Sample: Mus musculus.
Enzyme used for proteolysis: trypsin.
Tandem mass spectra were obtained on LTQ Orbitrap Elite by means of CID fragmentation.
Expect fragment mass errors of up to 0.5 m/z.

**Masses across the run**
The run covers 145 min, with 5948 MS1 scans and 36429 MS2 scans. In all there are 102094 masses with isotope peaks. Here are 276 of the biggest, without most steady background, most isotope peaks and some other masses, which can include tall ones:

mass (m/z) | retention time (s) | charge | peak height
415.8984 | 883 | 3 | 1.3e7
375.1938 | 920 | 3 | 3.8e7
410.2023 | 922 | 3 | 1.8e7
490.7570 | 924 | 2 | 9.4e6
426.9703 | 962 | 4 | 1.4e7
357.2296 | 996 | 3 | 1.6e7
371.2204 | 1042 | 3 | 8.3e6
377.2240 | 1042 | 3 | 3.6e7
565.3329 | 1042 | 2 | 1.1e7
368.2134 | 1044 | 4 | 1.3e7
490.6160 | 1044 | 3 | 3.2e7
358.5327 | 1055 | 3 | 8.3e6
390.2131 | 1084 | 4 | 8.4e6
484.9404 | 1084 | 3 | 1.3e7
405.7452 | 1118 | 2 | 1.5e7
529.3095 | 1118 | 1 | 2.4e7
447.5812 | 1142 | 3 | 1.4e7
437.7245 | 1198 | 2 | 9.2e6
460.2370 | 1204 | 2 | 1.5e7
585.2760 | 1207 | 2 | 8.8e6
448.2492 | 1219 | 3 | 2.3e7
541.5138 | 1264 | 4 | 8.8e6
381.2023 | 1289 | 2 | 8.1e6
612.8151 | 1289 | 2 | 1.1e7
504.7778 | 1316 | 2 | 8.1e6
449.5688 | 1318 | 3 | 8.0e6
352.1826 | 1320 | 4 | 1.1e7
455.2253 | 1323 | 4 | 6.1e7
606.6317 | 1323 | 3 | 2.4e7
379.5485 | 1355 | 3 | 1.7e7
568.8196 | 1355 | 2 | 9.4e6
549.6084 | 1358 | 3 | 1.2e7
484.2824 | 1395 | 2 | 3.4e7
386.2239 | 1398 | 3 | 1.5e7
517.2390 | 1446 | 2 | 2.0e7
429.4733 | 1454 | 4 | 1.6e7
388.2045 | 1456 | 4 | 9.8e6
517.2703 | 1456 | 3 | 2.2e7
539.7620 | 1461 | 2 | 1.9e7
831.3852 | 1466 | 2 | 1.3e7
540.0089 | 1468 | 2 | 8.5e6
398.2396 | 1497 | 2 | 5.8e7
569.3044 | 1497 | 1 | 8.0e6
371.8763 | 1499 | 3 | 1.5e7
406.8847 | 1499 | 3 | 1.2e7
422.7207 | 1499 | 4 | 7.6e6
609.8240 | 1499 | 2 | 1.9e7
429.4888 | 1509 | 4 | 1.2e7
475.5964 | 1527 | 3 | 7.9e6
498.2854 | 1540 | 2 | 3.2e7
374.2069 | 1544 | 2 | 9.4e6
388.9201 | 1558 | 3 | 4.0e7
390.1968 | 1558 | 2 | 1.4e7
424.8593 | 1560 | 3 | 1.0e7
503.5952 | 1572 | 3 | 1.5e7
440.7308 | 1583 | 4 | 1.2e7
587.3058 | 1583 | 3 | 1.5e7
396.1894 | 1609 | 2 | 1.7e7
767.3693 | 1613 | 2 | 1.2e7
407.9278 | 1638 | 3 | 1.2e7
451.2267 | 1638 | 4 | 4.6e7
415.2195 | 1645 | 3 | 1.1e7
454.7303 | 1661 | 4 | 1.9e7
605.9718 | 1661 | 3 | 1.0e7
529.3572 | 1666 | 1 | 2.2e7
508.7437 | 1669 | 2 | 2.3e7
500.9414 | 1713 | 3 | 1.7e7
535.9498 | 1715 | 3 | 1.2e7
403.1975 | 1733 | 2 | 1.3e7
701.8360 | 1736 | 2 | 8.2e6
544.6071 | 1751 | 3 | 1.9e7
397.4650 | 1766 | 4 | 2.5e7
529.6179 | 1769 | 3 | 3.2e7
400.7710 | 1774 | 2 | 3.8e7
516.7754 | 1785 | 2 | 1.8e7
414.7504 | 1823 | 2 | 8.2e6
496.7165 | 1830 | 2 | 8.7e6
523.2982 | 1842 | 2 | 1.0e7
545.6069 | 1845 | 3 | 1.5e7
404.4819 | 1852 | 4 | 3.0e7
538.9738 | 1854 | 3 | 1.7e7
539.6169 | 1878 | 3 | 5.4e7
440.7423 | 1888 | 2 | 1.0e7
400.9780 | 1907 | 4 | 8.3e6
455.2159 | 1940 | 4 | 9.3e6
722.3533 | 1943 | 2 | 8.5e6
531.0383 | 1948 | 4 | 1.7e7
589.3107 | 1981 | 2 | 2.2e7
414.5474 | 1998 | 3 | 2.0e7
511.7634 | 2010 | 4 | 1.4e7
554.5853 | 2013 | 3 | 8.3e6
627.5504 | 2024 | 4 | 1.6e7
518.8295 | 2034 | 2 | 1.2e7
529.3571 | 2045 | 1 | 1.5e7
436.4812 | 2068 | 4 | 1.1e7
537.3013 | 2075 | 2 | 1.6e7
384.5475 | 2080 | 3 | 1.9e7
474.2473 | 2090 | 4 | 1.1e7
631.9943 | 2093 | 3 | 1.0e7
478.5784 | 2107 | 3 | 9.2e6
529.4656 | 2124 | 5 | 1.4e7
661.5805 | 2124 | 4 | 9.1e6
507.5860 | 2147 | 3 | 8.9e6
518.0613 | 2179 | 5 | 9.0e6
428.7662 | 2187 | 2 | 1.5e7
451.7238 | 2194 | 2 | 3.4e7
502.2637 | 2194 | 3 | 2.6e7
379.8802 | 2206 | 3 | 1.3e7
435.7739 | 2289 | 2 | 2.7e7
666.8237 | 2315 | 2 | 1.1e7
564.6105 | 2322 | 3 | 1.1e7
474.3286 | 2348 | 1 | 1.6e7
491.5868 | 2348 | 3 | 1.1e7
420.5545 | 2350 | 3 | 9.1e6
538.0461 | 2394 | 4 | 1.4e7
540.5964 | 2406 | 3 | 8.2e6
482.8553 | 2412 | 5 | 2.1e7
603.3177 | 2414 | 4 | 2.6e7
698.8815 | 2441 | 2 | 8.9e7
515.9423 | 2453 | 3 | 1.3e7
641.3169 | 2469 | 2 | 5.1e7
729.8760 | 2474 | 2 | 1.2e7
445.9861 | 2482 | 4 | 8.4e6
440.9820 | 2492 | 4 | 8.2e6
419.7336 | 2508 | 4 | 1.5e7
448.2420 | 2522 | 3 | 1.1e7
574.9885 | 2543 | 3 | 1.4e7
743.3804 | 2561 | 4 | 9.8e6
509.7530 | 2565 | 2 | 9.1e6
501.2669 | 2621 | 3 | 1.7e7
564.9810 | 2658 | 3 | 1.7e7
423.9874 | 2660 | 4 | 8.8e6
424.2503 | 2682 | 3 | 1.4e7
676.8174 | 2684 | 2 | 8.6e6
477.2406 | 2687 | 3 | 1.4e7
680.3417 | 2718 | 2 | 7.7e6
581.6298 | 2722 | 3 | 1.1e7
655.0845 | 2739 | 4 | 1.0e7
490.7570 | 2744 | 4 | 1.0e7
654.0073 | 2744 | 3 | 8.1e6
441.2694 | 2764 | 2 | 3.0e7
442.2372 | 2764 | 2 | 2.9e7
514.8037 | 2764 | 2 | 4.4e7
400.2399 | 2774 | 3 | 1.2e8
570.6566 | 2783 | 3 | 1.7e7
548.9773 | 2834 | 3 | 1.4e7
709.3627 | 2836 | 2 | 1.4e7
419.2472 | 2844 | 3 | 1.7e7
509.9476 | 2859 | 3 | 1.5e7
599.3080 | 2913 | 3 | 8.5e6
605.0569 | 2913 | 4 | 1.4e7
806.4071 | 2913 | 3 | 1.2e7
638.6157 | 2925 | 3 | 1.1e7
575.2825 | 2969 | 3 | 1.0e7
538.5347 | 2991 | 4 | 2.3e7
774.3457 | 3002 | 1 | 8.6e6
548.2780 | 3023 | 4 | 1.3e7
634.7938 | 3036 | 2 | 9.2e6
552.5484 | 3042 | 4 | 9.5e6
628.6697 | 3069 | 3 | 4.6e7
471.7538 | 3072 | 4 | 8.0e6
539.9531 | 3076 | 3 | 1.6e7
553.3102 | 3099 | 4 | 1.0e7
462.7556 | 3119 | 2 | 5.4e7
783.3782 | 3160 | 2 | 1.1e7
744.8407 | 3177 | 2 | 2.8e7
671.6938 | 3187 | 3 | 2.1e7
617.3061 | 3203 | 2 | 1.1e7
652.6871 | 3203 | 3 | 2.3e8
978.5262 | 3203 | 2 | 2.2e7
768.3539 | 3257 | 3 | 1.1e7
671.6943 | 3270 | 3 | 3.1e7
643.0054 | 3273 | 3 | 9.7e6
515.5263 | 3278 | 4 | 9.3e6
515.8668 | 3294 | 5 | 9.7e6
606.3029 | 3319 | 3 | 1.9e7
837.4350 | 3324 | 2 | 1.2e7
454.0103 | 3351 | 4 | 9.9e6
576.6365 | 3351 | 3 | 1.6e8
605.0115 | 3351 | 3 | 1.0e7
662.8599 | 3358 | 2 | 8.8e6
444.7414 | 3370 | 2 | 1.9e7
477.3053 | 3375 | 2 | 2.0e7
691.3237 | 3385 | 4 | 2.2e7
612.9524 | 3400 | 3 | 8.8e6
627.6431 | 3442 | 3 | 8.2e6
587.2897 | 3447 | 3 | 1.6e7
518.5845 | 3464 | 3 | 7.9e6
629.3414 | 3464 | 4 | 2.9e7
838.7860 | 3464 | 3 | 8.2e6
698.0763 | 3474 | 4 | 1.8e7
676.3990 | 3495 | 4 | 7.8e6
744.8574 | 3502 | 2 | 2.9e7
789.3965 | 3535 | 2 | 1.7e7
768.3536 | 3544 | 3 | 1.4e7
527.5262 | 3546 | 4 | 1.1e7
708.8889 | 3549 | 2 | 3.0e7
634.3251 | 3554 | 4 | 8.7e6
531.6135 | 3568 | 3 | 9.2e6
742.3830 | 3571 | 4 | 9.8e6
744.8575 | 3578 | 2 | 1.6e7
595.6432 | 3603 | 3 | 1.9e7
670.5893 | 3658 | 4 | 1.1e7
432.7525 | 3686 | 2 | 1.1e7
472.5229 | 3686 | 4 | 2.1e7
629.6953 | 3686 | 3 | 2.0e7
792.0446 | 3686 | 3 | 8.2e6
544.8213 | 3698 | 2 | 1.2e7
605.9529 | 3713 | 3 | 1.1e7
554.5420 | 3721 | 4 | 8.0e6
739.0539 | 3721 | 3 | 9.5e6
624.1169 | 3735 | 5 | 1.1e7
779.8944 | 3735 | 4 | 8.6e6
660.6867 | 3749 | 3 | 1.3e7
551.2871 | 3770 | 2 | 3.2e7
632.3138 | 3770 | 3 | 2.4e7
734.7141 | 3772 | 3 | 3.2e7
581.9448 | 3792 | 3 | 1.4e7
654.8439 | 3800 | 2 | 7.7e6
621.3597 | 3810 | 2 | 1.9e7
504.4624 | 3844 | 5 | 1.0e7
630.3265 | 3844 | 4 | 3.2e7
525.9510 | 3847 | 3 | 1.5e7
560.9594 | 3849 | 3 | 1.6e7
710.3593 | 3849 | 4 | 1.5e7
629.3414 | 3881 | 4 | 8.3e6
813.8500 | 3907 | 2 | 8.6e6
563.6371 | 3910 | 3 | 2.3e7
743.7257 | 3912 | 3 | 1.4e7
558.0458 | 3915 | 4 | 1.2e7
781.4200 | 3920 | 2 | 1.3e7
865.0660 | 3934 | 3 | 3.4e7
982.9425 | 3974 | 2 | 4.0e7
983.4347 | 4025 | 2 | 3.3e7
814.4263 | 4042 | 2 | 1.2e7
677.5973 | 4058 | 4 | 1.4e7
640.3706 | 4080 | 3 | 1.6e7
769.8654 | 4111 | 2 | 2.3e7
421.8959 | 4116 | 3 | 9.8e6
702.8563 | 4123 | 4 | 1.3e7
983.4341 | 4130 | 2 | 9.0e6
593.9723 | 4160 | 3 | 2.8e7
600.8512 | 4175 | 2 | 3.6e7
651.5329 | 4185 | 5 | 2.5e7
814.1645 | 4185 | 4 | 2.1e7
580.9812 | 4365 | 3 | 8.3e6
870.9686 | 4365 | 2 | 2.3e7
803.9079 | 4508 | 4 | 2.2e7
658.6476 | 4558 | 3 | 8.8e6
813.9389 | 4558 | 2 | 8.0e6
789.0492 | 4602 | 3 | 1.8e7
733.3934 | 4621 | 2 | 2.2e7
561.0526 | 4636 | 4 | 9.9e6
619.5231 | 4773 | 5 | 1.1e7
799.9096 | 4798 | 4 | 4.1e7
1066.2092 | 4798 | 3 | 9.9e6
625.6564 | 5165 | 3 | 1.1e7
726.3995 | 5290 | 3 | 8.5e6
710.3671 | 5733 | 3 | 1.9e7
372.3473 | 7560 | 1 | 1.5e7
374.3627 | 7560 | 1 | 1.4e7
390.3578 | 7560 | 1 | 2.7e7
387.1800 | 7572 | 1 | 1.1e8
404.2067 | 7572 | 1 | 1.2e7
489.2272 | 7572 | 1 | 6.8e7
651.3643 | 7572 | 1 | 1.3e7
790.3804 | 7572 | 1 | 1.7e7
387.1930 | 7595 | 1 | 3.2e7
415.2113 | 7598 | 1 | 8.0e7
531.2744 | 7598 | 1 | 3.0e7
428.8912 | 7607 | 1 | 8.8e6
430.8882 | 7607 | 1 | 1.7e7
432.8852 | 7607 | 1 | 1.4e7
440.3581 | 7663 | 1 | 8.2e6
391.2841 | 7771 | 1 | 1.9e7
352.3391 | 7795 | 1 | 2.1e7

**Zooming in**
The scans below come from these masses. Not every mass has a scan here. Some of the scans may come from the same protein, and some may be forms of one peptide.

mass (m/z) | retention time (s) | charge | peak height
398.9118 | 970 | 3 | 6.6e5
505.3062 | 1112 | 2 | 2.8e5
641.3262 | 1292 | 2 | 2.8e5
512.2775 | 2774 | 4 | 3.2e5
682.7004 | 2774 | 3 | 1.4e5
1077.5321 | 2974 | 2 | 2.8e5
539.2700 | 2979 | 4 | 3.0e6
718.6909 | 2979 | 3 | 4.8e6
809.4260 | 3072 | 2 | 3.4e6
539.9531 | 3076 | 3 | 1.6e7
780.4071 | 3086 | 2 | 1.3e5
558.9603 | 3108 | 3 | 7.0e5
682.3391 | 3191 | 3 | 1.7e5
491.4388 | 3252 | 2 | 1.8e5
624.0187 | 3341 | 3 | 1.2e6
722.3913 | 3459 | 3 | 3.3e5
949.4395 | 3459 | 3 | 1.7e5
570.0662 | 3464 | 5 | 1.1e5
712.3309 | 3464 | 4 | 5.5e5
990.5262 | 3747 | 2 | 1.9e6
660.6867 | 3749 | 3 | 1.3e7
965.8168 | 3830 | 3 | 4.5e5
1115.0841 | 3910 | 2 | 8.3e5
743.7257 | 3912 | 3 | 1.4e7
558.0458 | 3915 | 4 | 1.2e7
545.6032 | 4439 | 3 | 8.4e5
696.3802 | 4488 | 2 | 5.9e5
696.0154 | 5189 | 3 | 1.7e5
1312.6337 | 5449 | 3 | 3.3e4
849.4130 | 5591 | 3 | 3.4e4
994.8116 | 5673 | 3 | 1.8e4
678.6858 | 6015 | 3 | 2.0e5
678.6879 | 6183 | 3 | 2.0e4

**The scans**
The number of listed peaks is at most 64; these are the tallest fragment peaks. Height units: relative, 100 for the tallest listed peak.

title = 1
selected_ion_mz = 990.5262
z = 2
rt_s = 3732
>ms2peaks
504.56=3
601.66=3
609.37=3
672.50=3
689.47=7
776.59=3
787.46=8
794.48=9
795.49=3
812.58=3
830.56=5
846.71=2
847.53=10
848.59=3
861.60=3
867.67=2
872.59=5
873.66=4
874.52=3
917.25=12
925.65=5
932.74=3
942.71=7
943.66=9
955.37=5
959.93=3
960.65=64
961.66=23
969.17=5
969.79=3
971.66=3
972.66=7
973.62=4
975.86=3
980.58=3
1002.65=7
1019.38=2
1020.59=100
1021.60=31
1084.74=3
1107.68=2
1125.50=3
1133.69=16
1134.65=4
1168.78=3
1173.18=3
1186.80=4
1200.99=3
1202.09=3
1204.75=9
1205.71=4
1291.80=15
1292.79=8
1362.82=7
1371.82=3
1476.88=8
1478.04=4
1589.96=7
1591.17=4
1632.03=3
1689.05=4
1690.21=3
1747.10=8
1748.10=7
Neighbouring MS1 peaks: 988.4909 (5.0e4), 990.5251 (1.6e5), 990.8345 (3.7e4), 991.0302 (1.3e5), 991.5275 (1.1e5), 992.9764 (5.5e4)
Top candidate: YKVLNASAIPEGQFIDSK
Probability correct: 0.99
Runners-up: none close
From: Myosin-1 (Myh1, Q5SX40) (or a close relative)
Labelled peaks: 1020.59 -> y9; 960.65 -> b9; 1021.60 -> y9 isotope; 961.66 -> b9 isotope; 1133.69 -> y10; 1291.80 -> y12; 847.53 -> b8; 943.66 -> b9-NH3; 794.48 -> y7; 1204.75 -> y11; 1292.79 -> y12 isotope; 1476.88 -> y14; 1747.10 -> b16; 1002.65 -> y9-H2O; 1748.10 -> b16 isotope; 1362.82 -> y13; 689.47 -> b6; 942.71 -> b9-H2O; 1589.96 -> y15; 830.56 -> b8-NH3; 1689.05 -> y16; 1205.71 -> y11 isotope; 1134.65 -> y10 isotope; 1478.04 -> y14 isotope; 1632.03 -> b15; 672.50 -> b6-NH3; 609.37 -> y5; 1690.21 -> y16 isotope; 932.74 -> a9; 1371.82 -> b13; 848.59 -> b8 isotope; 504.56 -> b4; 1168.78 -> b11-H2O

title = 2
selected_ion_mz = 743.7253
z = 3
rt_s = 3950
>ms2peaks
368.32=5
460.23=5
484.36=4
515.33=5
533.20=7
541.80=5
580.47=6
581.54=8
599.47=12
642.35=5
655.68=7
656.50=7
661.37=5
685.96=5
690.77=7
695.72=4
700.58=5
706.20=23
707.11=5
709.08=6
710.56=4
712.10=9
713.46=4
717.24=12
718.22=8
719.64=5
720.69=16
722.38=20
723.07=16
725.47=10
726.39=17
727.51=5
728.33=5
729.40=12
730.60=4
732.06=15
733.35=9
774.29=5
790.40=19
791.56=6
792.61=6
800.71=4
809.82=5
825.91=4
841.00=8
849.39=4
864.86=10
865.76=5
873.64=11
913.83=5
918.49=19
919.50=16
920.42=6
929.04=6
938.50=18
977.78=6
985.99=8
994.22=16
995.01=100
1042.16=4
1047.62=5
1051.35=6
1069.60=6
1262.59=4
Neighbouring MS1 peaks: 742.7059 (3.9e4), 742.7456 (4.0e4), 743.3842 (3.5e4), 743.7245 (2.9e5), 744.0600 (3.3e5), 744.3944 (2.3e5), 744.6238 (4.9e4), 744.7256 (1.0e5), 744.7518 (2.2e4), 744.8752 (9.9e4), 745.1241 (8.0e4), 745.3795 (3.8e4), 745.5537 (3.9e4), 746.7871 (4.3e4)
Top candidate: IKLEQQVDDLEGSLEQEKK
Probability correct: 0.99
Runners-up: none close
From: Myosin-1 (Myh1, Q5SX40) (or a close relative)
Labelled peaks: 706.20 -> y18+++; 722.38 -> b6-H2O; 918.49 -> y8; 873.64 -> y15++; 656.50 -> b11++; 1069.60 -> b9; 728.33 -> b13++; 661.37 -> y5; 774.29 -> y6; 1047.62 -> y9; 849.39 -> b15++; 1042.16 -> b18++; 484.36 -> b4

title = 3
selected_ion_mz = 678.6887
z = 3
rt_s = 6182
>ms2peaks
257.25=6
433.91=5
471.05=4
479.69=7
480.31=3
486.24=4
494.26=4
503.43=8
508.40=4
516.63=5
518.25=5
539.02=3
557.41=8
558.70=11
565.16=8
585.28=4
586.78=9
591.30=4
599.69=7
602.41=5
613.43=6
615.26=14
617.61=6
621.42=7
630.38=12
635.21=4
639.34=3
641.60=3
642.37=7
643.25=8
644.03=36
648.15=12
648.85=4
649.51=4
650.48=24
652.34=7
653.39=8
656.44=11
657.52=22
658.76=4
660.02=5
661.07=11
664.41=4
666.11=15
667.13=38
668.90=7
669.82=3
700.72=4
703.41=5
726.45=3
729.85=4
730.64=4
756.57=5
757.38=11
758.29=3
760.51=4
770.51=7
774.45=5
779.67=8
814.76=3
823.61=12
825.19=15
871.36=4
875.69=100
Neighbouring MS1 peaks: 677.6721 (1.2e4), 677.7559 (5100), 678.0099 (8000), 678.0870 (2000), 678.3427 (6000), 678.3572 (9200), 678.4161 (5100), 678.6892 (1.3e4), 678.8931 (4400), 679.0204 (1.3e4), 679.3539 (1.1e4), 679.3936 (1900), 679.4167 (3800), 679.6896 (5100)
Top candidate: (+57.02)-NLTEEMAGLDETIAKLTK
Probability correct: 0.40
Runners-up: another sequence or form [0.60]
From: Myosin-1 (Myh1, Q5SX40) (or a close relative), if the peptide is right
Labelled peaks: 875.69 -> y16++; 644.03 -> b5; 825.19 -> y15++; 630.38 -> y12++; 656.44 -> y6-NH3; 757.38 -> b6-H2O or y7-NH3; 774.45 -> y7

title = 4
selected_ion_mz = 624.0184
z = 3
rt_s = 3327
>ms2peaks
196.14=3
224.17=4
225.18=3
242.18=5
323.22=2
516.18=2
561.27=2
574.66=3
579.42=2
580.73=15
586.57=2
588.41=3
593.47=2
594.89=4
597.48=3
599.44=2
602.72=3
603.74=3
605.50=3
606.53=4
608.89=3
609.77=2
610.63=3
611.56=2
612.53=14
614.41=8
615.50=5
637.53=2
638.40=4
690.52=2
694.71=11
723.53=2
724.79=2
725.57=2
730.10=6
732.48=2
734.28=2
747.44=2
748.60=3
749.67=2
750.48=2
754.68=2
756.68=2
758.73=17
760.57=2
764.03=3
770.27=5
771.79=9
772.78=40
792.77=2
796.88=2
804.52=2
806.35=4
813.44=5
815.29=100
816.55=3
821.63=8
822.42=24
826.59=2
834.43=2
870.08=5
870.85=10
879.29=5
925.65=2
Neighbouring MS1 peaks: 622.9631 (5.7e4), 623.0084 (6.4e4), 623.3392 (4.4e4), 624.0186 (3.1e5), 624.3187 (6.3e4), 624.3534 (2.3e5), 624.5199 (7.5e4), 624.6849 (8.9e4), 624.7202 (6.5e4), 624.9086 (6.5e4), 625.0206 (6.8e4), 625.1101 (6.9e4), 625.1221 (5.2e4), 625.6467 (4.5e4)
Top candidate: IQLELNQVKSEID(+57.02)RK
Probability correct: 0.35
Runners-up: IQLELNQVK(+57.02)SEIDRK [0.25]; IQLELNQVKSEIDRK(+57.02) [0.10]; another sequence or form [0.30]
From: Myosin-1 (Myh1, Q5SX40) (or a close relative), if the peptide is right
Labelled peaks for the leading candidate: 815.29 -> y13++; 822.42 -> b7-NH3; 758.73 -> y12++; 242.18 -> b2; 224.17 -> b2-H2O; 597.48 -> b5; 588.41 -> y4; 637.53 -> y10++

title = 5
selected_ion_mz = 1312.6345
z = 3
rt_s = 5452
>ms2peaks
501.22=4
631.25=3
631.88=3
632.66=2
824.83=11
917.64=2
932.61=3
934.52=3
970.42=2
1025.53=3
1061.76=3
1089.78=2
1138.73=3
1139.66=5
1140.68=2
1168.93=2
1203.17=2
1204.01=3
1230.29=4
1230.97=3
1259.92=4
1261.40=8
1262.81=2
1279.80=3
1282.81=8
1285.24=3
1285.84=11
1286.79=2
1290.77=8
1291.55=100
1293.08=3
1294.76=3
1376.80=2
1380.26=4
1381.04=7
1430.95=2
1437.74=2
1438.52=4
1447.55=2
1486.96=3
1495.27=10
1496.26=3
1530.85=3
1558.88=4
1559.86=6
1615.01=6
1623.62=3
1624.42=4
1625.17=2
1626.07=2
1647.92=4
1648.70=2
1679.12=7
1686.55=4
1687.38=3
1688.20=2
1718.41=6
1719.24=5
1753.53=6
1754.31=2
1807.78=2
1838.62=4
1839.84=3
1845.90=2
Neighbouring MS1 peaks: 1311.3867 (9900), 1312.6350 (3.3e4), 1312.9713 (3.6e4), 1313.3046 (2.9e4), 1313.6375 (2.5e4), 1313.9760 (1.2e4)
Top candidate: M(+15.99)VALMQEKNDLQLQVQSEADSLADAEERC(+57.02)DQLIK with an M+1 precursor
Probability correct: 0.75
Runners-up: M(+15.99)VALMQEKN(+0.98)DLQLQVQSEADSLADAEERC(+57.02)DQLIK [0.10]; another sequence or form [0.15]
From: Myosin-1 (Myh1, Q5SX40)
Labelled peaks for the leading candidate: 824.83 -> y14++; 1261.40 -> y10; 1380.26 -> y24++; 1558.88 -> y27++; 501.22 -> y4; 1530.85 -> b13; 631.25 -> y10++; 932.61 -> y7; 1025.53 -> y18++; 1203.17 -> y21++; 1447.55 -> y12

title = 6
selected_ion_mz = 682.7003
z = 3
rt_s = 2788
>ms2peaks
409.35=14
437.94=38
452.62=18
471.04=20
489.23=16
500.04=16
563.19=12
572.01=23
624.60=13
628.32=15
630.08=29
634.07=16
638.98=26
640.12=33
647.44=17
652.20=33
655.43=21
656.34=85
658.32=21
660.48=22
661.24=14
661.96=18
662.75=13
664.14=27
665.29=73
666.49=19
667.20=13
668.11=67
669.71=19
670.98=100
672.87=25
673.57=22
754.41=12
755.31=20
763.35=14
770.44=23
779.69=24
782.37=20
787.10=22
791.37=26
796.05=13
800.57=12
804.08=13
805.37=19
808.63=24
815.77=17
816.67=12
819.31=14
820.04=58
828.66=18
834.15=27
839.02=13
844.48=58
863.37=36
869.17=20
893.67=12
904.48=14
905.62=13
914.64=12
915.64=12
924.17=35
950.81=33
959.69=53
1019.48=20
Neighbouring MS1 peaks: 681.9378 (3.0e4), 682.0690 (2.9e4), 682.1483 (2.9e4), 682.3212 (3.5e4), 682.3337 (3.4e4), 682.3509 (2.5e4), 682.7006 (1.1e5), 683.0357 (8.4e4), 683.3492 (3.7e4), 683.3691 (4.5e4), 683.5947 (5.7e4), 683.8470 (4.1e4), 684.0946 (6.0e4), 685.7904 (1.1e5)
Top candidate: KASEKLLGSIDIDHTQYK
Probability correct: 0.99
Runners-up: none close
From: Myosin-1 (Myh1, Q5SX40) (or a close relative)
Labelled peaks: 959.69 -> y17++; 437.94 -> y3; 924.17 -> y16++; 950.81 -> b17++; 640.12 -> y17+++; 638.98 -> y11++; 791.37 -> y6; 572.01 -> b11++; 770.44 -> b7; 658.32 -> y5-H2O; 1019.48 -> y8; 869.17 -> b16++; 904.48 -> y7; 754.41 -> b14++; 914.64 -> b9

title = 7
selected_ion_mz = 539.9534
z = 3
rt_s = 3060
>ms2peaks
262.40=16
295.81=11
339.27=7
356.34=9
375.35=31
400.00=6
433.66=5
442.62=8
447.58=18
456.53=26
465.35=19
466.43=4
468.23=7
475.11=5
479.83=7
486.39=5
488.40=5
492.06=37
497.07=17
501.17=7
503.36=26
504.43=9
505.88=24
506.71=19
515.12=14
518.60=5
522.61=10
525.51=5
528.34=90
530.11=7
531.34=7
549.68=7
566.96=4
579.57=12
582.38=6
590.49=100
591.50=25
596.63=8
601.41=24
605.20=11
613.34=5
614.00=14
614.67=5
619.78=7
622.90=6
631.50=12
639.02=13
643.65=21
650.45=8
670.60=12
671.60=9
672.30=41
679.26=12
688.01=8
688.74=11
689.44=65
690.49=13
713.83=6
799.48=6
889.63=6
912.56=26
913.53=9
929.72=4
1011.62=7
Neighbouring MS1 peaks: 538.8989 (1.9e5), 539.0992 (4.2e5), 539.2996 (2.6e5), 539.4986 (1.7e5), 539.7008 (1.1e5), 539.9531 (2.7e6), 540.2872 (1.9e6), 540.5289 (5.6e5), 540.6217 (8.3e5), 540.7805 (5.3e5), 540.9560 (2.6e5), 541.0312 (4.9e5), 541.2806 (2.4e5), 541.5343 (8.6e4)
Top candidate: QLDEKDSLVSQLSR
Probability correct: 0.99
Runners-up: none close
From: Myosin-1 (Myh1, Q5SX40)
Labelled peaks: 590.49 -> y5; 689.44 -> y6; 375.35 -> y3; 456.53 -> b8-H2O++; 503.36 -> y4; 591.50 -> y5 isotope; 505.88 -> b9-H2O++; 465.35 -> b8++; 262.40 -> y2; 515.12 -> b9++; 690.49 -> y6 isotope; 631.50 -> y11++; 679.26 -> b12++; 295.81 -> y5++; 504.43 -> y4 isotope; 339.27 -> b3-H2O; 468.23 -> b4-H2O; 1011.62 -> b9-NH3; 889.63 -> y8; 566.96 -> y10++; 929.72 -> b8

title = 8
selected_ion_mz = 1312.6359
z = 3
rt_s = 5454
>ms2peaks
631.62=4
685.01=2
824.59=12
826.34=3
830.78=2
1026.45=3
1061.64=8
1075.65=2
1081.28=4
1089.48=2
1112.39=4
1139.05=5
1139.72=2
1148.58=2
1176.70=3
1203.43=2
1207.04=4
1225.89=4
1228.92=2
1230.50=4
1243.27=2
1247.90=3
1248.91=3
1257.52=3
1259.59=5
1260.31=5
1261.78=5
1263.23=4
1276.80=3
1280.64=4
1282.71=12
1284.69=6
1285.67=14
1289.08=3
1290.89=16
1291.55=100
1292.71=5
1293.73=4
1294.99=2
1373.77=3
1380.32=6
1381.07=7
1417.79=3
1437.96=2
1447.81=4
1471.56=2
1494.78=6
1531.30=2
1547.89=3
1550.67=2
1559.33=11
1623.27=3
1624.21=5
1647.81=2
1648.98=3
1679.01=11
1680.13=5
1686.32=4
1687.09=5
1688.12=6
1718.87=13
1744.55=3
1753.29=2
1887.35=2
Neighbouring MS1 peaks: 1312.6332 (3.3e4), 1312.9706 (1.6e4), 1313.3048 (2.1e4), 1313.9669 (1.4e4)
Top candidate: M(+15.99)VALMQEKNDLQLQVQSEADSLADAEERC(+57.02)DQLIK with an M+1 precursor
Probability correct: 0.85
Runners-up: another sequence or form [0.15]
From: Myosin-1 (Myh1, Q5SX40)
Labelled peaks: 824.59 -> y14++; 1494.78 -> y26++; 1380.32 -> y24++; 1261.78 -> y10; 1139.05 -> y20++; 1447.81 -> y12; 1176.70 -> b10; 1417.79 -> b12; 1647.81 -> y14; 1203.43 -> y21++

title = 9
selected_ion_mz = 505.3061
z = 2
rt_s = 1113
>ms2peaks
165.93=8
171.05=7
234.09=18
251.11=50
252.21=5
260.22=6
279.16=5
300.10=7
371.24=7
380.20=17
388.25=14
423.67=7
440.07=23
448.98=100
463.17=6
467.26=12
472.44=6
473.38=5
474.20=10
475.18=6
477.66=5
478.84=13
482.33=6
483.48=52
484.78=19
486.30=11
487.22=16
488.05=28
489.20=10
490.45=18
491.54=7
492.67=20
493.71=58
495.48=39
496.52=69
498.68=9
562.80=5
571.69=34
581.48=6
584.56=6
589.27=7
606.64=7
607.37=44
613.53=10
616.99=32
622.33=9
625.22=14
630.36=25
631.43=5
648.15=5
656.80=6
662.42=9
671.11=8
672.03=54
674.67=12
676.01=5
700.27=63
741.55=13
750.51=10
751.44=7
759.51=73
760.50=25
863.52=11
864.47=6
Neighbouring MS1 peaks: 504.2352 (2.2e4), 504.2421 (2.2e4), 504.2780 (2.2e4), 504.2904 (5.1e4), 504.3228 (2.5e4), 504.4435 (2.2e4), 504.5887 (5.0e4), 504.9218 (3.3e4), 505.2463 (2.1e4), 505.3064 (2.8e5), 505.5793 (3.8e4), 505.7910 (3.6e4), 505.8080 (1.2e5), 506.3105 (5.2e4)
Top candidate: IHELEKIK
Probability correct: 0.99
Runners-up: none close
From: Myosin-1 (Myh1, Q5SX40) (or a close relative)
Labelled peaks: 448.98 -> y7++; 759.51 -> y6; 496.52 -> parent-H2O++; 251.11 -> b2; 760.50 -> y6 isotope; 630.36 -> y5; 380.20 -> b3; 388.25 -> y3; 863.52 -> b7; 750.51 -> b6; 622.33 -> b5; 864.47 -> b7 isotope; 260.22 -> y2; 631.43 -> y5 isotope

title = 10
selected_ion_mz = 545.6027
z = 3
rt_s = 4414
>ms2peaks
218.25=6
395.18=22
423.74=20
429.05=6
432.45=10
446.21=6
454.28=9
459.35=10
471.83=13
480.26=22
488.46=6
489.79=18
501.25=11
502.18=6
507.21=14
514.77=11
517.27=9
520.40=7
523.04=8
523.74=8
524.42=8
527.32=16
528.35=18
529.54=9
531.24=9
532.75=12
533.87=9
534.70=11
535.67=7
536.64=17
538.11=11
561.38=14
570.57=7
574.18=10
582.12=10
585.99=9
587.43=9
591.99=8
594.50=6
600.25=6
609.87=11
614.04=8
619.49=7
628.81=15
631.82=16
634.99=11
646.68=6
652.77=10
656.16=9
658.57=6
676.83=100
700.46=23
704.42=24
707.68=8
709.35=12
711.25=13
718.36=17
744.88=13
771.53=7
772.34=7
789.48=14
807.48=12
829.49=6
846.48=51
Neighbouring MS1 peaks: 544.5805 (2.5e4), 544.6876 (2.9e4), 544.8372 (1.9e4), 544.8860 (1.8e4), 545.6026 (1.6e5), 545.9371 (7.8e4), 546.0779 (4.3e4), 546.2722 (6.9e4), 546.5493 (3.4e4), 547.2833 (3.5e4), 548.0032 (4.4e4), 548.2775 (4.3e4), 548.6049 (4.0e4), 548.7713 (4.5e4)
Top candidate: NLTEEMAGLDETIAK
Probability correct: 0.99
Runners-up: none close
From: Myosin-1 (Myh1, Q5SX40) (or a close relative)
Labelled peaks: 846.48 -> y8; 704.42 -> y13++; 480.26 -> b9++; 395.18 -> b7++ or y7++; 423.74 -> y8++ or b8++; 718.36 -> b6; 789.48 -> y7 or b7; 561.38 -> y5; 744.88 -> b14++; 709.35 -> b13++; 432.45 -> y4; 652.77 -> b12++; 459.35 -> y9++; 218.25 -> y2

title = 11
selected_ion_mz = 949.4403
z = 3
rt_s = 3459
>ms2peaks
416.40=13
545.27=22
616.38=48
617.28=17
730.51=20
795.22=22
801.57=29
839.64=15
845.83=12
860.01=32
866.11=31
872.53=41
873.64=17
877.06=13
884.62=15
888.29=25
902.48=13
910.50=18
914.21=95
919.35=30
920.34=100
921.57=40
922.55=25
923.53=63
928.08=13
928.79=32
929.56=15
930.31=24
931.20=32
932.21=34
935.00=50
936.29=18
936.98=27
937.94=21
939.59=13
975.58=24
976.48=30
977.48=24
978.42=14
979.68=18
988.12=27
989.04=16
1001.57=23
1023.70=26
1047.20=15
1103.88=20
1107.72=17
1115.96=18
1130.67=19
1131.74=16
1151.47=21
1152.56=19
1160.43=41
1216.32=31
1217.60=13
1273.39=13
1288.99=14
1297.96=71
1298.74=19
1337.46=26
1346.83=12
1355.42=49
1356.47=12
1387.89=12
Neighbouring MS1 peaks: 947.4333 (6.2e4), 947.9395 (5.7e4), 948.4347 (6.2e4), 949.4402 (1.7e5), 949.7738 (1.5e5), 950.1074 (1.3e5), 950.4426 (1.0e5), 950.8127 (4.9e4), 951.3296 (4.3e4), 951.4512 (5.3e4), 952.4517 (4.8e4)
Top candidate: HDC(+57.02)DLLREQYEEEQEAK(+57.02)AELQR
Probability correct: 0.90
Runners-up: none close
From: Myosin-1 (Myh1, Q5SX40) (or a close relative)
Labelled peaks: 1297.96 -> y20++; 923.53 -> b14++; 1355.42 -> y21++; 616.38 -> y5; 1160.43 -> y18++; 872.53 -> y7; 1216.32 -> b19++; 801.57 -> y6; 988.12 -> b15++; 1023.70 -> b16++; 1001.57 -> y8; 545.27 -> y4; 795.22 -> b12++; 1103.88 -> y17++; 730.51 -> b11++; 910.50 -> b7; 1115.96 -> b17++; 617.28 -> y5 isotope; 873.64 -> y7 isotope; 1047.20 -> y16++; 416.40 -> y3; 1217.60 -> y19++; 1387.89 -> y11

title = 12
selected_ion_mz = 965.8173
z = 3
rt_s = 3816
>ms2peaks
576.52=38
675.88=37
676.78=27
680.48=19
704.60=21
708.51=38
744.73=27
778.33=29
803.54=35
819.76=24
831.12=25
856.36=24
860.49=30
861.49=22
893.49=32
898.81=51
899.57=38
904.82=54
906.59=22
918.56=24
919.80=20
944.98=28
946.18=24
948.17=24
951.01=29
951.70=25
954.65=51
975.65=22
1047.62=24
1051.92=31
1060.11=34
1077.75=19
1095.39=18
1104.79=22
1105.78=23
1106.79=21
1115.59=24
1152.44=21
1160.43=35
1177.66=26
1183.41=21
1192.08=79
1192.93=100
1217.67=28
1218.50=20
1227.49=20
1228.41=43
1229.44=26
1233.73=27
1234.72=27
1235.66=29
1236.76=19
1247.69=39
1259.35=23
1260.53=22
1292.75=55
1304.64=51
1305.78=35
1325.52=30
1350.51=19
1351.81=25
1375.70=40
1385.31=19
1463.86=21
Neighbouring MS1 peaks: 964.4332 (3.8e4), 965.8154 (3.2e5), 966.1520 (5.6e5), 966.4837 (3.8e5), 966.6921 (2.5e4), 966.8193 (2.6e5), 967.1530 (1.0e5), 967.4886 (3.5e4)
Top candidate: ALQEAHQQTLDD(+57.02)LQAEEDKVNTLTK
Probability correct: 0.35
Runners-up: ALQEAHQQTLD(+57.02)DLQAEEDKVNTLTK [0.10]; ALQEAHQQTLDDLQAEEDK(+57.02)VNTLTK [0.10]; ALQEAH(+57.02)QQTLDDLQAEEDKVNTLTK [0.05]; another sequence or form [0.40]
From: Myosin-1 (Myh1, Q5SX40) (or a close relative), if the peptide is right
Labelled peaks for the leading candidate: 1192.08 -> y20++; 904.82 -> y23+++; 1375.70 -> y12; 1247.69 -> y11; 576.52 -> y5; 1160.43 -> b20++; 803.54 -> y7; 860.49 -> b15++; 778.33 -> b7; 1235.66 -> b11; 944.98 -> y16++; 1217.67 -> b11-H2O or b21++; 831.12 -> y14++; 918.56 -> y8; 1047.62 -> y9; 1259.35 -> b22-H2O++; 906.59 -> b8; 704.60 -> b12++; 1236.76 -> b11 isotope

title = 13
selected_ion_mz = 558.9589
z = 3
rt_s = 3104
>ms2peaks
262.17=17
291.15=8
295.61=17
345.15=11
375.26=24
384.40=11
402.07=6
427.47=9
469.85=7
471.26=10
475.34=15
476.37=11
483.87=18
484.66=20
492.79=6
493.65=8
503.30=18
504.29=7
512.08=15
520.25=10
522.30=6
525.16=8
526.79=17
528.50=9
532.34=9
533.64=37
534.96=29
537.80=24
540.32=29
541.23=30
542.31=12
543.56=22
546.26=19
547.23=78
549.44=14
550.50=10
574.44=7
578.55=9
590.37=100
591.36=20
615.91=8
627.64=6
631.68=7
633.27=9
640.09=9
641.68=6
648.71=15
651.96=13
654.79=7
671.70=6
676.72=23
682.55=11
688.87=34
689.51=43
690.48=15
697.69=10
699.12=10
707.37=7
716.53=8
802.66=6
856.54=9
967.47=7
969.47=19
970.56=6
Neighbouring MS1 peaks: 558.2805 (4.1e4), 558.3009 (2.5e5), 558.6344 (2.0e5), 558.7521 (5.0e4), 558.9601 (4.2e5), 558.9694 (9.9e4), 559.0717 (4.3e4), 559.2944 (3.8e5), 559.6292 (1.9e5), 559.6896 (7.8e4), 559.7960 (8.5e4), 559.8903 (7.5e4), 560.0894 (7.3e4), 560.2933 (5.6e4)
Compared with scan 7, the neutral mass is about 57.02 Da heavier. Shared peaks include scan 7's y2, y3, y4, y5 and y6. Moved by the same mass, divided by the ion's charge: that scan's b9++ to 543.56, b12++ to 707.37.
Top candidate: (+57.02)-QLDEKDSLVSQLSR
Probability correct: 0.70
Runners-up: another sequence or form [0.30]
From: Myosin-1 (Myh1, Q5SX40), if the peptide is right
Labelled peaks: 590.37 -> y5; 689.51 -> y6; 688.87 -> y12++; 375.26 -> y3; 543.56 -> b9++; 591.36 -> y5 isotope; 503.30 -> y4; 262.17 -> y2; 690.48 -> y6 isotope; 525.16 -> b4-H2O; 707.37 -> b12++; 504.29 -> y4 isotope; 402.07 -> y7++

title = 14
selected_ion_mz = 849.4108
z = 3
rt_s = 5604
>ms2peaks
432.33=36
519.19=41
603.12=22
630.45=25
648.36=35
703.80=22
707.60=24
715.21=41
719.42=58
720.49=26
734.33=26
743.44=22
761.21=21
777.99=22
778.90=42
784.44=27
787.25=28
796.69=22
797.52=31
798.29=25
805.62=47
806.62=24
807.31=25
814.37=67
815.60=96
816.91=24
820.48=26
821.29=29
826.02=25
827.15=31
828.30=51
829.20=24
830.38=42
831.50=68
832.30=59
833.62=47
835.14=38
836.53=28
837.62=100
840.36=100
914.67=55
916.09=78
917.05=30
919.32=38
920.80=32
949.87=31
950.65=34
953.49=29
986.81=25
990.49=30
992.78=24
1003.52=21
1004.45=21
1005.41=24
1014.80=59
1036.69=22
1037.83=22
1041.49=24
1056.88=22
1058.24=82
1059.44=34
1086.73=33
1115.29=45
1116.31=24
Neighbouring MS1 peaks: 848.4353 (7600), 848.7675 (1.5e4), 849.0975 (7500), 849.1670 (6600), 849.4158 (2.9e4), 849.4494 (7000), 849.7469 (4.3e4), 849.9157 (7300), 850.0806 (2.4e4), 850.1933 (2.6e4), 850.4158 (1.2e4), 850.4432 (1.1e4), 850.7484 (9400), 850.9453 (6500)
Top candidate: (+57.02)-SSMKTLAYLFSGAAAAAEAESGGGGGK
Probability correct: 0.20
Runners-up: SSMK(+57.02)TLAYLFSGAAAAAEAESGGGGGK [0.10]; another sequence or form [0.70]
From: Myosin-1 (Myh1, Q5SX40), if the peptide is right
Labelled peaks for the leading candidate: 1058.24 -> b21++; 814.37 -> b16++; 1014.80 -> b20++; 719.42 -> y9; 914.67 -> b18++; 1115.29 -> b23++; 778.90 -> b15++; 519.19 -> y7; 919.32 -> y11; 432.33 -> y6; 648.36 -> y8; 1086.73 -> b22++; 990.49 -> y12; 720.49 -> y9 isotope; 743.44 -> b14++

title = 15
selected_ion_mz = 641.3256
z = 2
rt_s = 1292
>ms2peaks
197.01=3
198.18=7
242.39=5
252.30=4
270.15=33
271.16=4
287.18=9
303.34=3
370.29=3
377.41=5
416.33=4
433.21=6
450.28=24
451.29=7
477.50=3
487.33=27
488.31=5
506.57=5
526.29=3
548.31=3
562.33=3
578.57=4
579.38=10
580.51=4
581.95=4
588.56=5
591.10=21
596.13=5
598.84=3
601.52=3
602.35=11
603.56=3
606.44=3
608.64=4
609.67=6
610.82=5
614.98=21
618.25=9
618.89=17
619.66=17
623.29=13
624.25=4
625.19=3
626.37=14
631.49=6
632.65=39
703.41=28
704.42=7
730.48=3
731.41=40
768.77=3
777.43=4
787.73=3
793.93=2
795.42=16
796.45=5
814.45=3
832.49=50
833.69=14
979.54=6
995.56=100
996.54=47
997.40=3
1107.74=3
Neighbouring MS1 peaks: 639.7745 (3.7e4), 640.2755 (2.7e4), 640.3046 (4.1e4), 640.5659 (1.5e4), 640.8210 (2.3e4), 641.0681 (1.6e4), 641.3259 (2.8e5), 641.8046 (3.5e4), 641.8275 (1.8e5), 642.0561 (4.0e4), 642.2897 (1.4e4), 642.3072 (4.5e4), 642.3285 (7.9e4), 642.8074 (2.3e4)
Top candidate: (+57.02)-TKYETDAIQR
Probability correct: 0.35
Runners-up: TK(+57.02)YETDAIQR [0.35]; another sequence or form [0.30]
From: Myosin-1 (Myh1, Q5SX40) (or a close relative), if the peptide is right
Labelled peaks for the leading candidate: 995.56 -> y8; 832.49 -> y7; 996.54 -> y8 isotope; 632.65 -> parent-H2O++; 270.15 -> b2-NH3; 703.41 -> y6; 487.33 -> y4; 450.28 -> b3; 795.42 -> b6; 602.35 -> y5; 579.38 -> b4; 287.18 -> b2; 704.42 -> y6 isotope; 451.29 -> b3 isotope; 979.54 -> b8; 433.21 -> b3-NH3; 796.45 -> b6 isotope; 488.31 -> y4 isotope; 416.33 -> y3; 777.43 -> b6-H2O; 580.51 -> b4 isotope; 303.34 -> y2; 814.45 -> y7-H2O

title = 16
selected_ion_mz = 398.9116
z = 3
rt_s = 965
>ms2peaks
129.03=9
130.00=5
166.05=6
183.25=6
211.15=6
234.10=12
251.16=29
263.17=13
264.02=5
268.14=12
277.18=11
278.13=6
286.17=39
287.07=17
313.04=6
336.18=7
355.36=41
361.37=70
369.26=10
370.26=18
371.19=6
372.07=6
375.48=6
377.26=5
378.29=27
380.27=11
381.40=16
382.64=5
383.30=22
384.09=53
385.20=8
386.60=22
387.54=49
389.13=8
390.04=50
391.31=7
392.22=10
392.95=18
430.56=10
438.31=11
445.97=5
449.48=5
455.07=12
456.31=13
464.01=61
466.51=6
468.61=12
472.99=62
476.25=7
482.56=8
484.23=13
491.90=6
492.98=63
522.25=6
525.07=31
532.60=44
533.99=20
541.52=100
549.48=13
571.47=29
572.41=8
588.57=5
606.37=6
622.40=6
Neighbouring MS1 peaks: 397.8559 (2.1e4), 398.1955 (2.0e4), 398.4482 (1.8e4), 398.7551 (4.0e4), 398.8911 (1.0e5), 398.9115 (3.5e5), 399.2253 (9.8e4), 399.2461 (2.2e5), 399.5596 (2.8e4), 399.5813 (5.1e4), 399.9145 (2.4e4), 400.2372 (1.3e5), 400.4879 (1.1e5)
Relative to scan 9, this peptide measures about 185.12 Da heavier. Recurring here: scan 9's b2, b3 and b5. Shifted by that mass, divided by the ion's charge: that scan's y7++ to 541.52 (y8++ here).
Top candidate: IHELEK(+57.02)IKK
Probability correct: 0.55
Runners-up: IHELEKIK(+57.02)K [0.15]; another sequence or form [0.30]
From: Myosin-1 (Myh1, Q5SX40) (or a close relative), if the peptide is right
Labelled peaks for the leading candidate: 541.52 -> y8++; 361.37 -> y8+++; 472.99 -> y7++; 525.07 -> b8++; 251.16 -> b2; 392.95 -> parent-H2O+++; 370.26 -> y3-H2O; 380.27 -> b3; 622.40 -> b5; 371.19 -> y3-H2O isotope

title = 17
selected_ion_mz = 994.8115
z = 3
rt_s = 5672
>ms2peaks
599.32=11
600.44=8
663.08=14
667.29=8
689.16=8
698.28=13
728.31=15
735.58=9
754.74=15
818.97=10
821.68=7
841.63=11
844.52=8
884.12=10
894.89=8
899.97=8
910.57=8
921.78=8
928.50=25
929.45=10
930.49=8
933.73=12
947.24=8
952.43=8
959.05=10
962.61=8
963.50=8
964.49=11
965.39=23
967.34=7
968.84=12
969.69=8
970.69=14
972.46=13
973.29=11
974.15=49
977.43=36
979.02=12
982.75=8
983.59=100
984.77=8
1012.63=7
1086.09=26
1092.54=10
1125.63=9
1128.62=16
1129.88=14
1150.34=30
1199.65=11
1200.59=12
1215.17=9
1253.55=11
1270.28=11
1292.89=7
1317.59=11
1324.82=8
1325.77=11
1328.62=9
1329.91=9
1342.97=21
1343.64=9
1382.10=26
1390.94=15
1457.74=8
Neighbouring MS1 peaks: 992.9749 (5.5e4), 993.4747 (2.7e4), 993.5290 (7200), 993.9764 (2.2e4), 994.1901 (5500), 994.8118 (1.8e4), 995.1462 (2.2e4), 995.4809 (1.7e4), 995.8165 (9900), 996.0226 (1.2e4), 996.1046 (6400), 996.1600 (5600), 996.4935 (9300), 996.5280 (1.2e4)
Top candidate: (+57.02)-QIEQEKSELQAALEEAEASLEHEEGK
Probability correct: 0.55
Runners-up: QIEQEK(+57.02)SELQAALEEAEASLEHEEGK [0.05]; another sequence or form [0.40]
From: Myosin-1 (Myh1, Q5SX40), if the peptide is right
Labelled peaks for the leading candidate: 983.59 -> b17-H2O++; 977.43 -> y18++; 928.50 -> y8; 1342.97 -> y24++; 728.31 -> y6; 1199.65 -> y11; 599.32 -> y5; 1325.77 -> b23++; 929.45 -> y8 isotope; 818.97 -> b14-H2O++; 1125.63 -> b9-NH3; 1328.62 -> y12; 1457.74 -> y13; 667.29 -> b5-H2O; 910.57 -> y8-H2O; 1324.82 -> b11-NH3; 1012.63 -> b8-NH3; 821.68 -> y15++

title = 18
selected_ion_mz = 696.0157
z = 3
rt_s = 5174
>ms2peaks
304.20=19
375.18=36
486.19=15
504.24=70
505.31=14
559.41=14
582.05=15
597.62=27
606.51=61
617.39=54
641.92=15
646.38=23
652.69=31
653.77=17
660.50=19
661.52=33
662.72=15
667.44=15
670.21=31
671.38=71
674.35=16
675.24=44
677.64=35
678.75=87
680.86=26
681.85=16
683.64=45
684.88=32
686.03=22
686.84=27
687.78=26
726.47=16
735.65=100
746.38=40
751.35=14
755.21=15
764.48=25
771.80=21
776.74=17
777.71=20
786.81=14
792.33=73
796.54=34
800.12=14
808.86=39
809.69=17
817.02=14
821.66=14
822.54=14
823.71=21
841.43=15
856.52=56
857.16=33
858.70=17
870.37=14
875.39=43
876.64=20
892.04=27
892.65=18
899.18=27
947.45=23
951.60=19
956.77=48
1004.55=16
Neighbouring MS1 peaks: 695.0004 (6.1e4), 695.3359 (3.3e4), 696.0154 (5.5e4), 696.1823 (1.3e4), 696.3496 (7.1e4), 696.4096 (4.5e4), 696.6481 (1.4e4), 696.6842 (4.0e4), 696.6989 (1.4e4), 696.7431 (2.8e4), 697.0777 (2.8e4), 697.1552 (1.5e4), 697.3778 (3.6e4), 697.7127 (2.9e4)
Top candidate: ELQARIEELEEEIEAER
Probability correct: 0.50
Runners-up: ELQARIEELEEELEAER [0.50]
From: Myosin-1 (Myh1, Q5SX40) (or a close relative)
Labelled peaks for the leading candidate: 735.65 -> b12++; 792.33 -> b13++; 504.24 -> y4; 606.51 -> b10++; 856.52 -> b14++; 617.39 -> y5; 956.77 -> b16++; 875.39 -> y7; 746.38 -> y6; 375.18 -> y3; 892.04 -> b15++; 947.45 -> b16-H2O++; 304.20 -> y2; 858.70 -> y14++; 726.47 -> b12-H2O++; 1004.55 -> y8; 486.19 -> y4-H2O; 505.31 -> y4 isotope; 559.41 -> y9++

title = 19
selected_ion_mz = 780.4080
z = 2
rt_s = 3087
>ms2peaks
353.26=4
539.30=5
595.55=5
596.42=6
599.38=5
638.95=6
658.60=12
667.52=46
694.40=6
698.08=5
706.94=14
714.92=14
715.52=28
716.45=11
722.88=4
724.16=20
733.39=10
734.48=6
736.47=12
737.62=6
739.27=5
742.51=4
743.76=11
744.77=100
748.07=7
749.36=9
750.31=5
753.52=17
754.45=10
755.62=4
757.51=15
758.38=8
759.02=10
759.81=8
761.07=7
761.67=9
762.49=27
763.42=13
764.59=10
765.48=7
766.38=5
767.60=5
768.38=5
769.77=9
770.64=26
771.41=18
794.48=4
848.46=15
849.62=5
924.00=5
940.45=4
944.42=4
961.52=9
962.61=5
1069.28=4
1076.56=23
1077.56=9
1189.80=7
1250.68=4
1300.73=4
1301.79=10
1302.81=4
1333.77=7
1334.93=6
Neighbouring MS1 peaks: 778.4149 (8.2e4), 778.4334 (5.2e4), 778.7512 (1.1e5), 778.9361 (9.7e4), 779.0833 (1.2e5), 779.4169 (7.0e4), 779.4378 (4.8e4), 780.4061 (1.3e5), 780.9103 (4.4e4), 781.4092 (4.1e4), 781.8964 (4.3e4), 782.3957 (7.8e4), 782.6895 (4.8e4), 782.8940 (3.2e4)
Top candidate: LLGSIDIDH(+57.02)TQYK
Probability correct: 0.70
Runners-up: another sequence or form [0.30]
From: Myosin-1 (Myh1, Q5SX40) (or a close relative), if the peptide is right
Labelled peaks: 667.52 -> y11++; 1076.56 -> y8; 724.16 -> y12++; 848.46 -> y6; 714.92 -> y12-H2O++; 658.60 -> y11-H2O++; 733.39 -> y5; 961.52 -> y7; 1077.56 -> y8 isotope; 1333.77 -> y11; 1189.80 -> y9; 638.95 -> y10++; 734.48 -> y5 isotope; 694.40 -> b7-H2O; 1334.93 -> y11 isotope; 849.62 -> y6 isotope; 962.61 -> y7 isotope; 599.38 -> b6; 595.55 -> y9++; 539.30 -> y4; 353.26 -> b4-H2O; 944.42 -> y7-NH3; 1250.68 -> b11

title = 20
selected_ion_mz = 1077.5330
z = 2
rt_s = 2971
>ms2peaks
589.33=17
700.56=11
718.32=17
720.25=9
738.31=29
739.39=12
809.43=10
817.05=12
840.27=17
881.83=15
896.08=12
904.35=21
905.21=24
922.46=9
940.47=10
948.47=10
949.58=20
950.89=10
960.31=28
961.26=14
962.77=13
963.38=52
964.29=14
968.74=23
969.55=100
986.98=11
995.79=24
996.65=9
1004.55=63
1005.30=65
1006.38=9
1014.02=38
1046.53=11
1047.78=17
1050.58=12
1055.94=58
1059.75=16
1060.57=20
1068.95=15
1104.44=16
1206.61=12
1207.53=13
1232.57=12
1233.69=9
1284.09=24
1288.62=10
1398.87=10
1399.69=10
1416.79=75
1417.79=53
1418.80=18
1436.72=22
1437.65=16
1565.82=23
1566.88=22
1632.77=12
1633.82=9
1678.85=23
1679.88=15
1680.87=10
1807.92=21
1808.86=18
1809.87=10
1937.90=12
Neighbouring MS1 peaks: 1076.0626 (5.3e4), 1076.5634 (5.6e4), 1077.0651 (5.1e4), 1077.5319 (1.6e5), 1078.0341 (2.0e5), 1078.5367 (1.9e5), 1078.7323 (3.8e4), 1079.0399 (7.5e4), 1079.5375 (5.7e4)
Top candidate: TKYETDAIQRTEELEEAK
Probability correct: 0.99
Runners-up: none close
From: Myosin-1 (Myh1, Q5SX40) (or a close relative)
Labelled peaks: 1416.79 -> y12; 1004.55 -> b17++; 1417.79 -> y12 isotope; 963.38 -> y16++; 738.31 -> b6; 1565.82 -> b13; 1678.85 -> b14; 1436.72 -> b12; 1566.88 -> b13 isotope; 1807.92 -> b15; 1808.86 -> b15 isotope; 718.32 -> y6; 589.33 -> y5; 1104.44 -> y9; 1437.65 -> b12 isotope; 1679.88 -> b14 isotope; 1206.61 -> b10; 1632.77 -> y14; 1050.58 -> b9; 739.39 -> b6 isotope; 1232.57 -> y10; 817.05 -> y14++; 1399.69 -> y12-NH3; 809.43 -> b7; 948.47 -> y8; 1233.69 -> y10 isotope; 1633.82 -> y14 isotope; 922.46 -> b8

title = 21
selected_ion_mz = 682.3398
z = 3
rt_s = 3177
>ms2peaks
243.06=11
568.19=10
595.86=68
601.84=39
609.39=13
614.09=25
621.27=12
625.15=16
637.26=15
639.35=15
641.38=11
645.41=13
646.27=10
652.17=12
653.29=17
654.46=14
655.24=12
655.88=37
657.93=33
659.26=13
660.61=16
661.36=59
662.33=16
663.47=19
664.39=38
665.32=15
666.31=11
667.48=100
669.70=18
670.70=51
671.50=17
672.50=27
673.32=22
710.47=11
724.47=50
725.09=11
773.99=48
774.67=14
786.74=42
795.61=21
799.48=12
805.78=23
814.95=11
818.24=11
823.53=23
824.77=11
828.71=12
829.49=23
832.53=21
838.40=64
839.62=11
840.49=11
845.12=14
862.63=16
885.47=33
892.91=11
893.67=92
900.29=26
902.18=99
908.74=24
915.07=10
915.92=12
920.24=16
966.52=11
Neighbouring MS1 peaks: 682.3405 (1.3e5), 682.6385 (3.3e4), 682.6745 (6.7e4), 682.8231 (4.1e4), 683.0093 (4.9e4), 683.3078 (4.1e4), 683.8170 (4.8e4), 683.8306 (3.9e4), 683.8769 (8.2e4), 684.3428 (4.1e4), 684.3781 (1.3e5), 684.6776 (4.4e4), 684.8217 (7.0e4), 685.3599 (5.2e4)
Top candidate: LEQQVDDLE(+57.02)GSLEQEKK
Probability correct: 0.25
Runners-up: LEQQVD(+57.02)DLEGSLEQEKK [0.20]; LEQQVDD(+57.02)LEGSLEQEKK [0.15]; LEQQVDDLEGSLEQEK(+57.02)K [0.05]; another sequence or form [0.35]
From: Myosin-1 (Myh1, Q5SX40) (or a close relative), if the peptide is right
Labelled peaks for the leading candidate: 902.18 -> y15++; 838.40 -> y14++; 661.36 -> y5; 724.47 -> y12++; 773.99 -> y13++; 601.84 -> y15+++; 662.33 -> y5 isotope; 609.39 -> y10++; 243.06 -> b2; 966.52 -> y16++

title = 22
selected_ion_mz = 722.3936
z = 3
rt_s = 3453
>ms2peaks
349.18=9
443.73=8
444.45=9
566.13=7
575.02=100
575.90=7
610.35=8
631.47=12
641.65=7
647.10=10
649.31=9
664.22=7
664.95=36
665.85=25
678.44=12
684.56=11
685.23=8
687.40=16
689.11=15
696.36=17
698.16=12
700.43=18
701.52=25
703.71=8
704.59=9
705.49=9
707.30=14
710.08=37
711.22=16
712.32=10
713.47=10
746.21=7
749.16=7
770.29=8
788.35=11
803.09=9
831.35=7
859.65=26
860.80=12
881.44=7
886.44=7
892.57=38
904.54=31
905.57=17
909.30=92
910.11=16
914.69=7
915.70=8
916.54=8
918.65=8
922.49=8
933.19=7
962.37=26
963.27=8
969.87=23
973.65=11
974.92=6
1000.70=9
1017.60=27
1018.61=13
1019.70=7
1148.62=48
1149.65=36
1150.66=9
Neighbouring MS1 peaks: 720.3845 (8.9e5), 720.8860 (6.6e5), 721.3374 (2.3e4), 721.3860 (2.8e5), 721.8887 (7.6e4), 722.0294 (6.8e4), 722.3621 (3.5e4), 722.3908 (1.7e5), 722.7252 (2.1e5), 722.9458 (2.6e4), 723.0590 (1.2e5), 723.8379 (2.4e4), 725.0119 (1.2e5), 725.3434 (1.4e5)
Top candidate: YK(+57.02)VLNASAIPEGQFIDSKK
Probability correct: 0.30
Runners-up: (+57.02)-YKVLNASAIPEGQFIDSKK [0.10]; another sequence or form [0.60]
From: Myosin-1 (Myh1, Q5SX40) (or a close relative), if the peptide is right
Labelled peaks for the leading candidate: 575.02 -> y10++; 909.30 -> y17++; 1148.62 -> y10; 710.08 -> y13++; 1149.65 -> y10 isotope; 904.54 -> b8; 1017.60 -> b9; 859.65 -> y16++; 905.57 -> b8 isotope; 1018.61 -> b9 isotope; 631.47 -> y11++; 788.35 -> b14++; 349.18 -> b2; 803.09 -> y15++; 922.49 -> y8; 886.44 -> b8-H2O

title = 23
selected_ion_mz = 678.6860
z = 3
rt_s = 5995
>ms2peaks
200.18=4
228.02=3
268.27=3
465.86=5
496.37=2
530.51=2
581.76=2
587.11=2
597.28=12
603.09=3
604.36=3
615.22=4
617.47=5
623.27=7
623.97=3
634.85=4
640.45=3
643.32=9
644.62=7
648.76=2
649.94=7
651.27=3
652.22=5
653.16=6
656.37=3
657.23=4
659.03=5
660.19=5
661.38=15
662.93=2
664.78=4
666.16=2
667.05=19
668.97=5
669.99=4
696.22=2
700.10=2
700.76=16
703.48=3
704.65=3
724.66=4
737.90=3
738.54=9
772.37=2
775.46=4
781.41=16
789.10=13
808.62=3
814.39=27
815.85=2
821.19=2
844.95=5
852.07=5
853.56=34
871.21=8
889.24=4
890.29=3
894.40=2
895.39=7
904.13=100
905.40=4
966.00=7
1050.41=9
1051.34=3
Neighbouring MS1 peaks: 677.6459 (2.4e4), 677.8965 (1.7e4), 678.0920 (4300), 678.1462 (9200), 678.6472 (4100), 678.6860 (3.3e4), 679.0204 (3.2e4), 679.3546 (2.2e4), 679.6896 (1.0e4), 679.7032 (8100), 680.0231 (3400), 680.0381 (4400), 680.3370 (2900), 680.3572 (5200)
Top candidate: no confident match

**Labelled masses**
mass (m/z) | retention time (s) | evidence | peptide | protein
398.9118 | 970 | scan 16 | IHELEK(+57.02)IKK (uncertain) | Myh1 (or a close relative), if the peptide is right
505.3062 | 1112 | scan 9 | IHELEKIK | Myh1 (or a close relative)
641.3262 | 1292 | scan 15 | (+57.02)-TKYETDAIQR (only a guess) | Myh1 (or a close relative), if the peptide is right
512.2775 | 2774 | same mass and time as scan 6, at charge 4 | KASEKLLGSIDIDHTQYK | Myh1 (or a close relative)
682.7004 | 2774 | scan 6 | KASEKLLGSIDIDHTQYK | Myh1 (or a close relative)
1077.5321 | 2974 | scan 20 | TKYETDAIQRTEELEEAK | Myh1 (or a close relative)
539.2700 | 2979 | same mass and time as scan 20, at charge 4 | TKYETDAIQRTEELEEAK | Myh1 (or a close relative)
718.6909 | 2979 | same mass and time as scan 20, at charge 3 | TKYETDAIQRTEELEEAK | Myh1 (or a close relative)
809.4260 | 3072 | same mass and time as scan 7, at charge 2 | QLDEKDSLVSQLSR | Myh1
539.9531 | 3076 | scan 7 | QLDEKDSLVSQLSR | Myh1
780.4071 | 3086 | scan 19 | LLGSIDIDH(+57.02)TQYK (uncertain) | Myh1 (or a close relative), if the peptide is right
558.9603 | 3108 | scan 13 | (+57.02)-QLDEKDSLVSQLSR (uncertain) | Myh1, if the peptide is right
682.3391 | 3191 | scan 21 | LEQQVDDLE(+57.02)GSLEQEKK (only a guess) | Myh1 (or a close relative), if the peptide is right
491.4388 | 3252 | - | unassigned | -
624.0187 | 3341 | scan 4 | IQLELNQVKSEID(+57.02)RK (only a guess) | Myh1 (or a close relative), if the peptide is right
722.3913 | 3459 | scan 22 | YK(+57.02)VLNASAIPEGQFIDSKK (only a guess) | Myh1 (or a close relative), if the peptide is right
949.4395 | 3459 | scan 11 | HDC(+57.02)DLLREQYEEEQEAK(+57.02)AELQR | Myh1 (or a close relative)
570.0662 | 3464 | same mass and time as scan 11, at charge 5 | HDC(+57.02)DLLREQYEEEQEAK(+57.02)AELQR | Myh1 (or a close relative)
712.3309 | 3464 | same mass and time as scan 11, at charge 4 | HDC(+57.02)DLLREQYEEEQEAK(+57.02)AELQR | Myh1 (or a close relative)
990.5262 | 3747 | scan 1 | YKVLNASAIPEGQFIDSK | Myh1 (or a close relative)
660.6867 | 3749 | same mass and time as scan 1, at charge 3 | YKVLNASAIPEGQFIDSK | Myh1 (or a close relative)
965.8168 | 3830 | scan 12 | ALQEAHQQTLDD(+57.02)LQAEEDKVNTLTK (only a guess) | Myh1 (or a close relative), if the peptide is right
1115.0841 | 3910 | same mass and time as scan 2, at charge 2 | IKLEQQVDDLEGSLEQEKK | Myh1 (or a close relative)
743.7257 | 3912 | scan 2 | IKLEQQVDDLEGSLEQEKK | Myh1 (or a close relative)
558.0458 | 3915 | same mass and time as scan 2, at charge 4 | IKLEQQVDDLEGSLEQEKK | Myh1 (or a close relative)
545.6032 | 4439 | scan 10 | NLTEEMAGLDETIAK | Myh1 (or a close relative)
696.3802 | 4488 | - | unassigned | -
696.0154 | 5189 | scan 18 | ELQARIEELEEEIEAER (I or L uncertain) | Myh1 (or a close relative)
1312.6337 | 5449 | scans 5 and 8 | M(+15.99)VALMQEKNDLQLQVQSEADSLADAEERC(+57.02)DQLIK with an M+1 precursor | Myh1
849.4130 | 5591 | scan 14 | (+57.02)-SSMKTLAYLFSGAAAAAEAESGGGGGK (only a guess) | Myh1, if the peptide is right
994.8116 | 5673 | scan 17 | (+57.02)-QIEQEKSELQAALEEAEASLEHEEGK (uncertain) | Myh1, if the peptide is right
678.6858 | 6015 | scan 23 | unassigned | -
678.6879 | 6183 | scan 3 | (+57.02)-NLTEEMAGLDETIAKLTK (only a guess) | Myh1 (or a close relative), if the peptide is right

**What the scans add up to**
- Scans 1, 2, 5, 6, 7, 8, 9, 10, 11, 18 and 20: 10 peptides of Myosin-1 (Myh1, Q5SX40). These scans cover residues 729-764, 884-917, 984-998, 1032-1050, 1117-1133, 1297-1310, 1345-1366, 1380-1397 and 1530-1537 of its 1942 residues. 8 of the peptides could also come from a close relative. Scans 3, 4, 12, 13, 14, 15, 16, 17, 19, 21 and 22 may belong here too.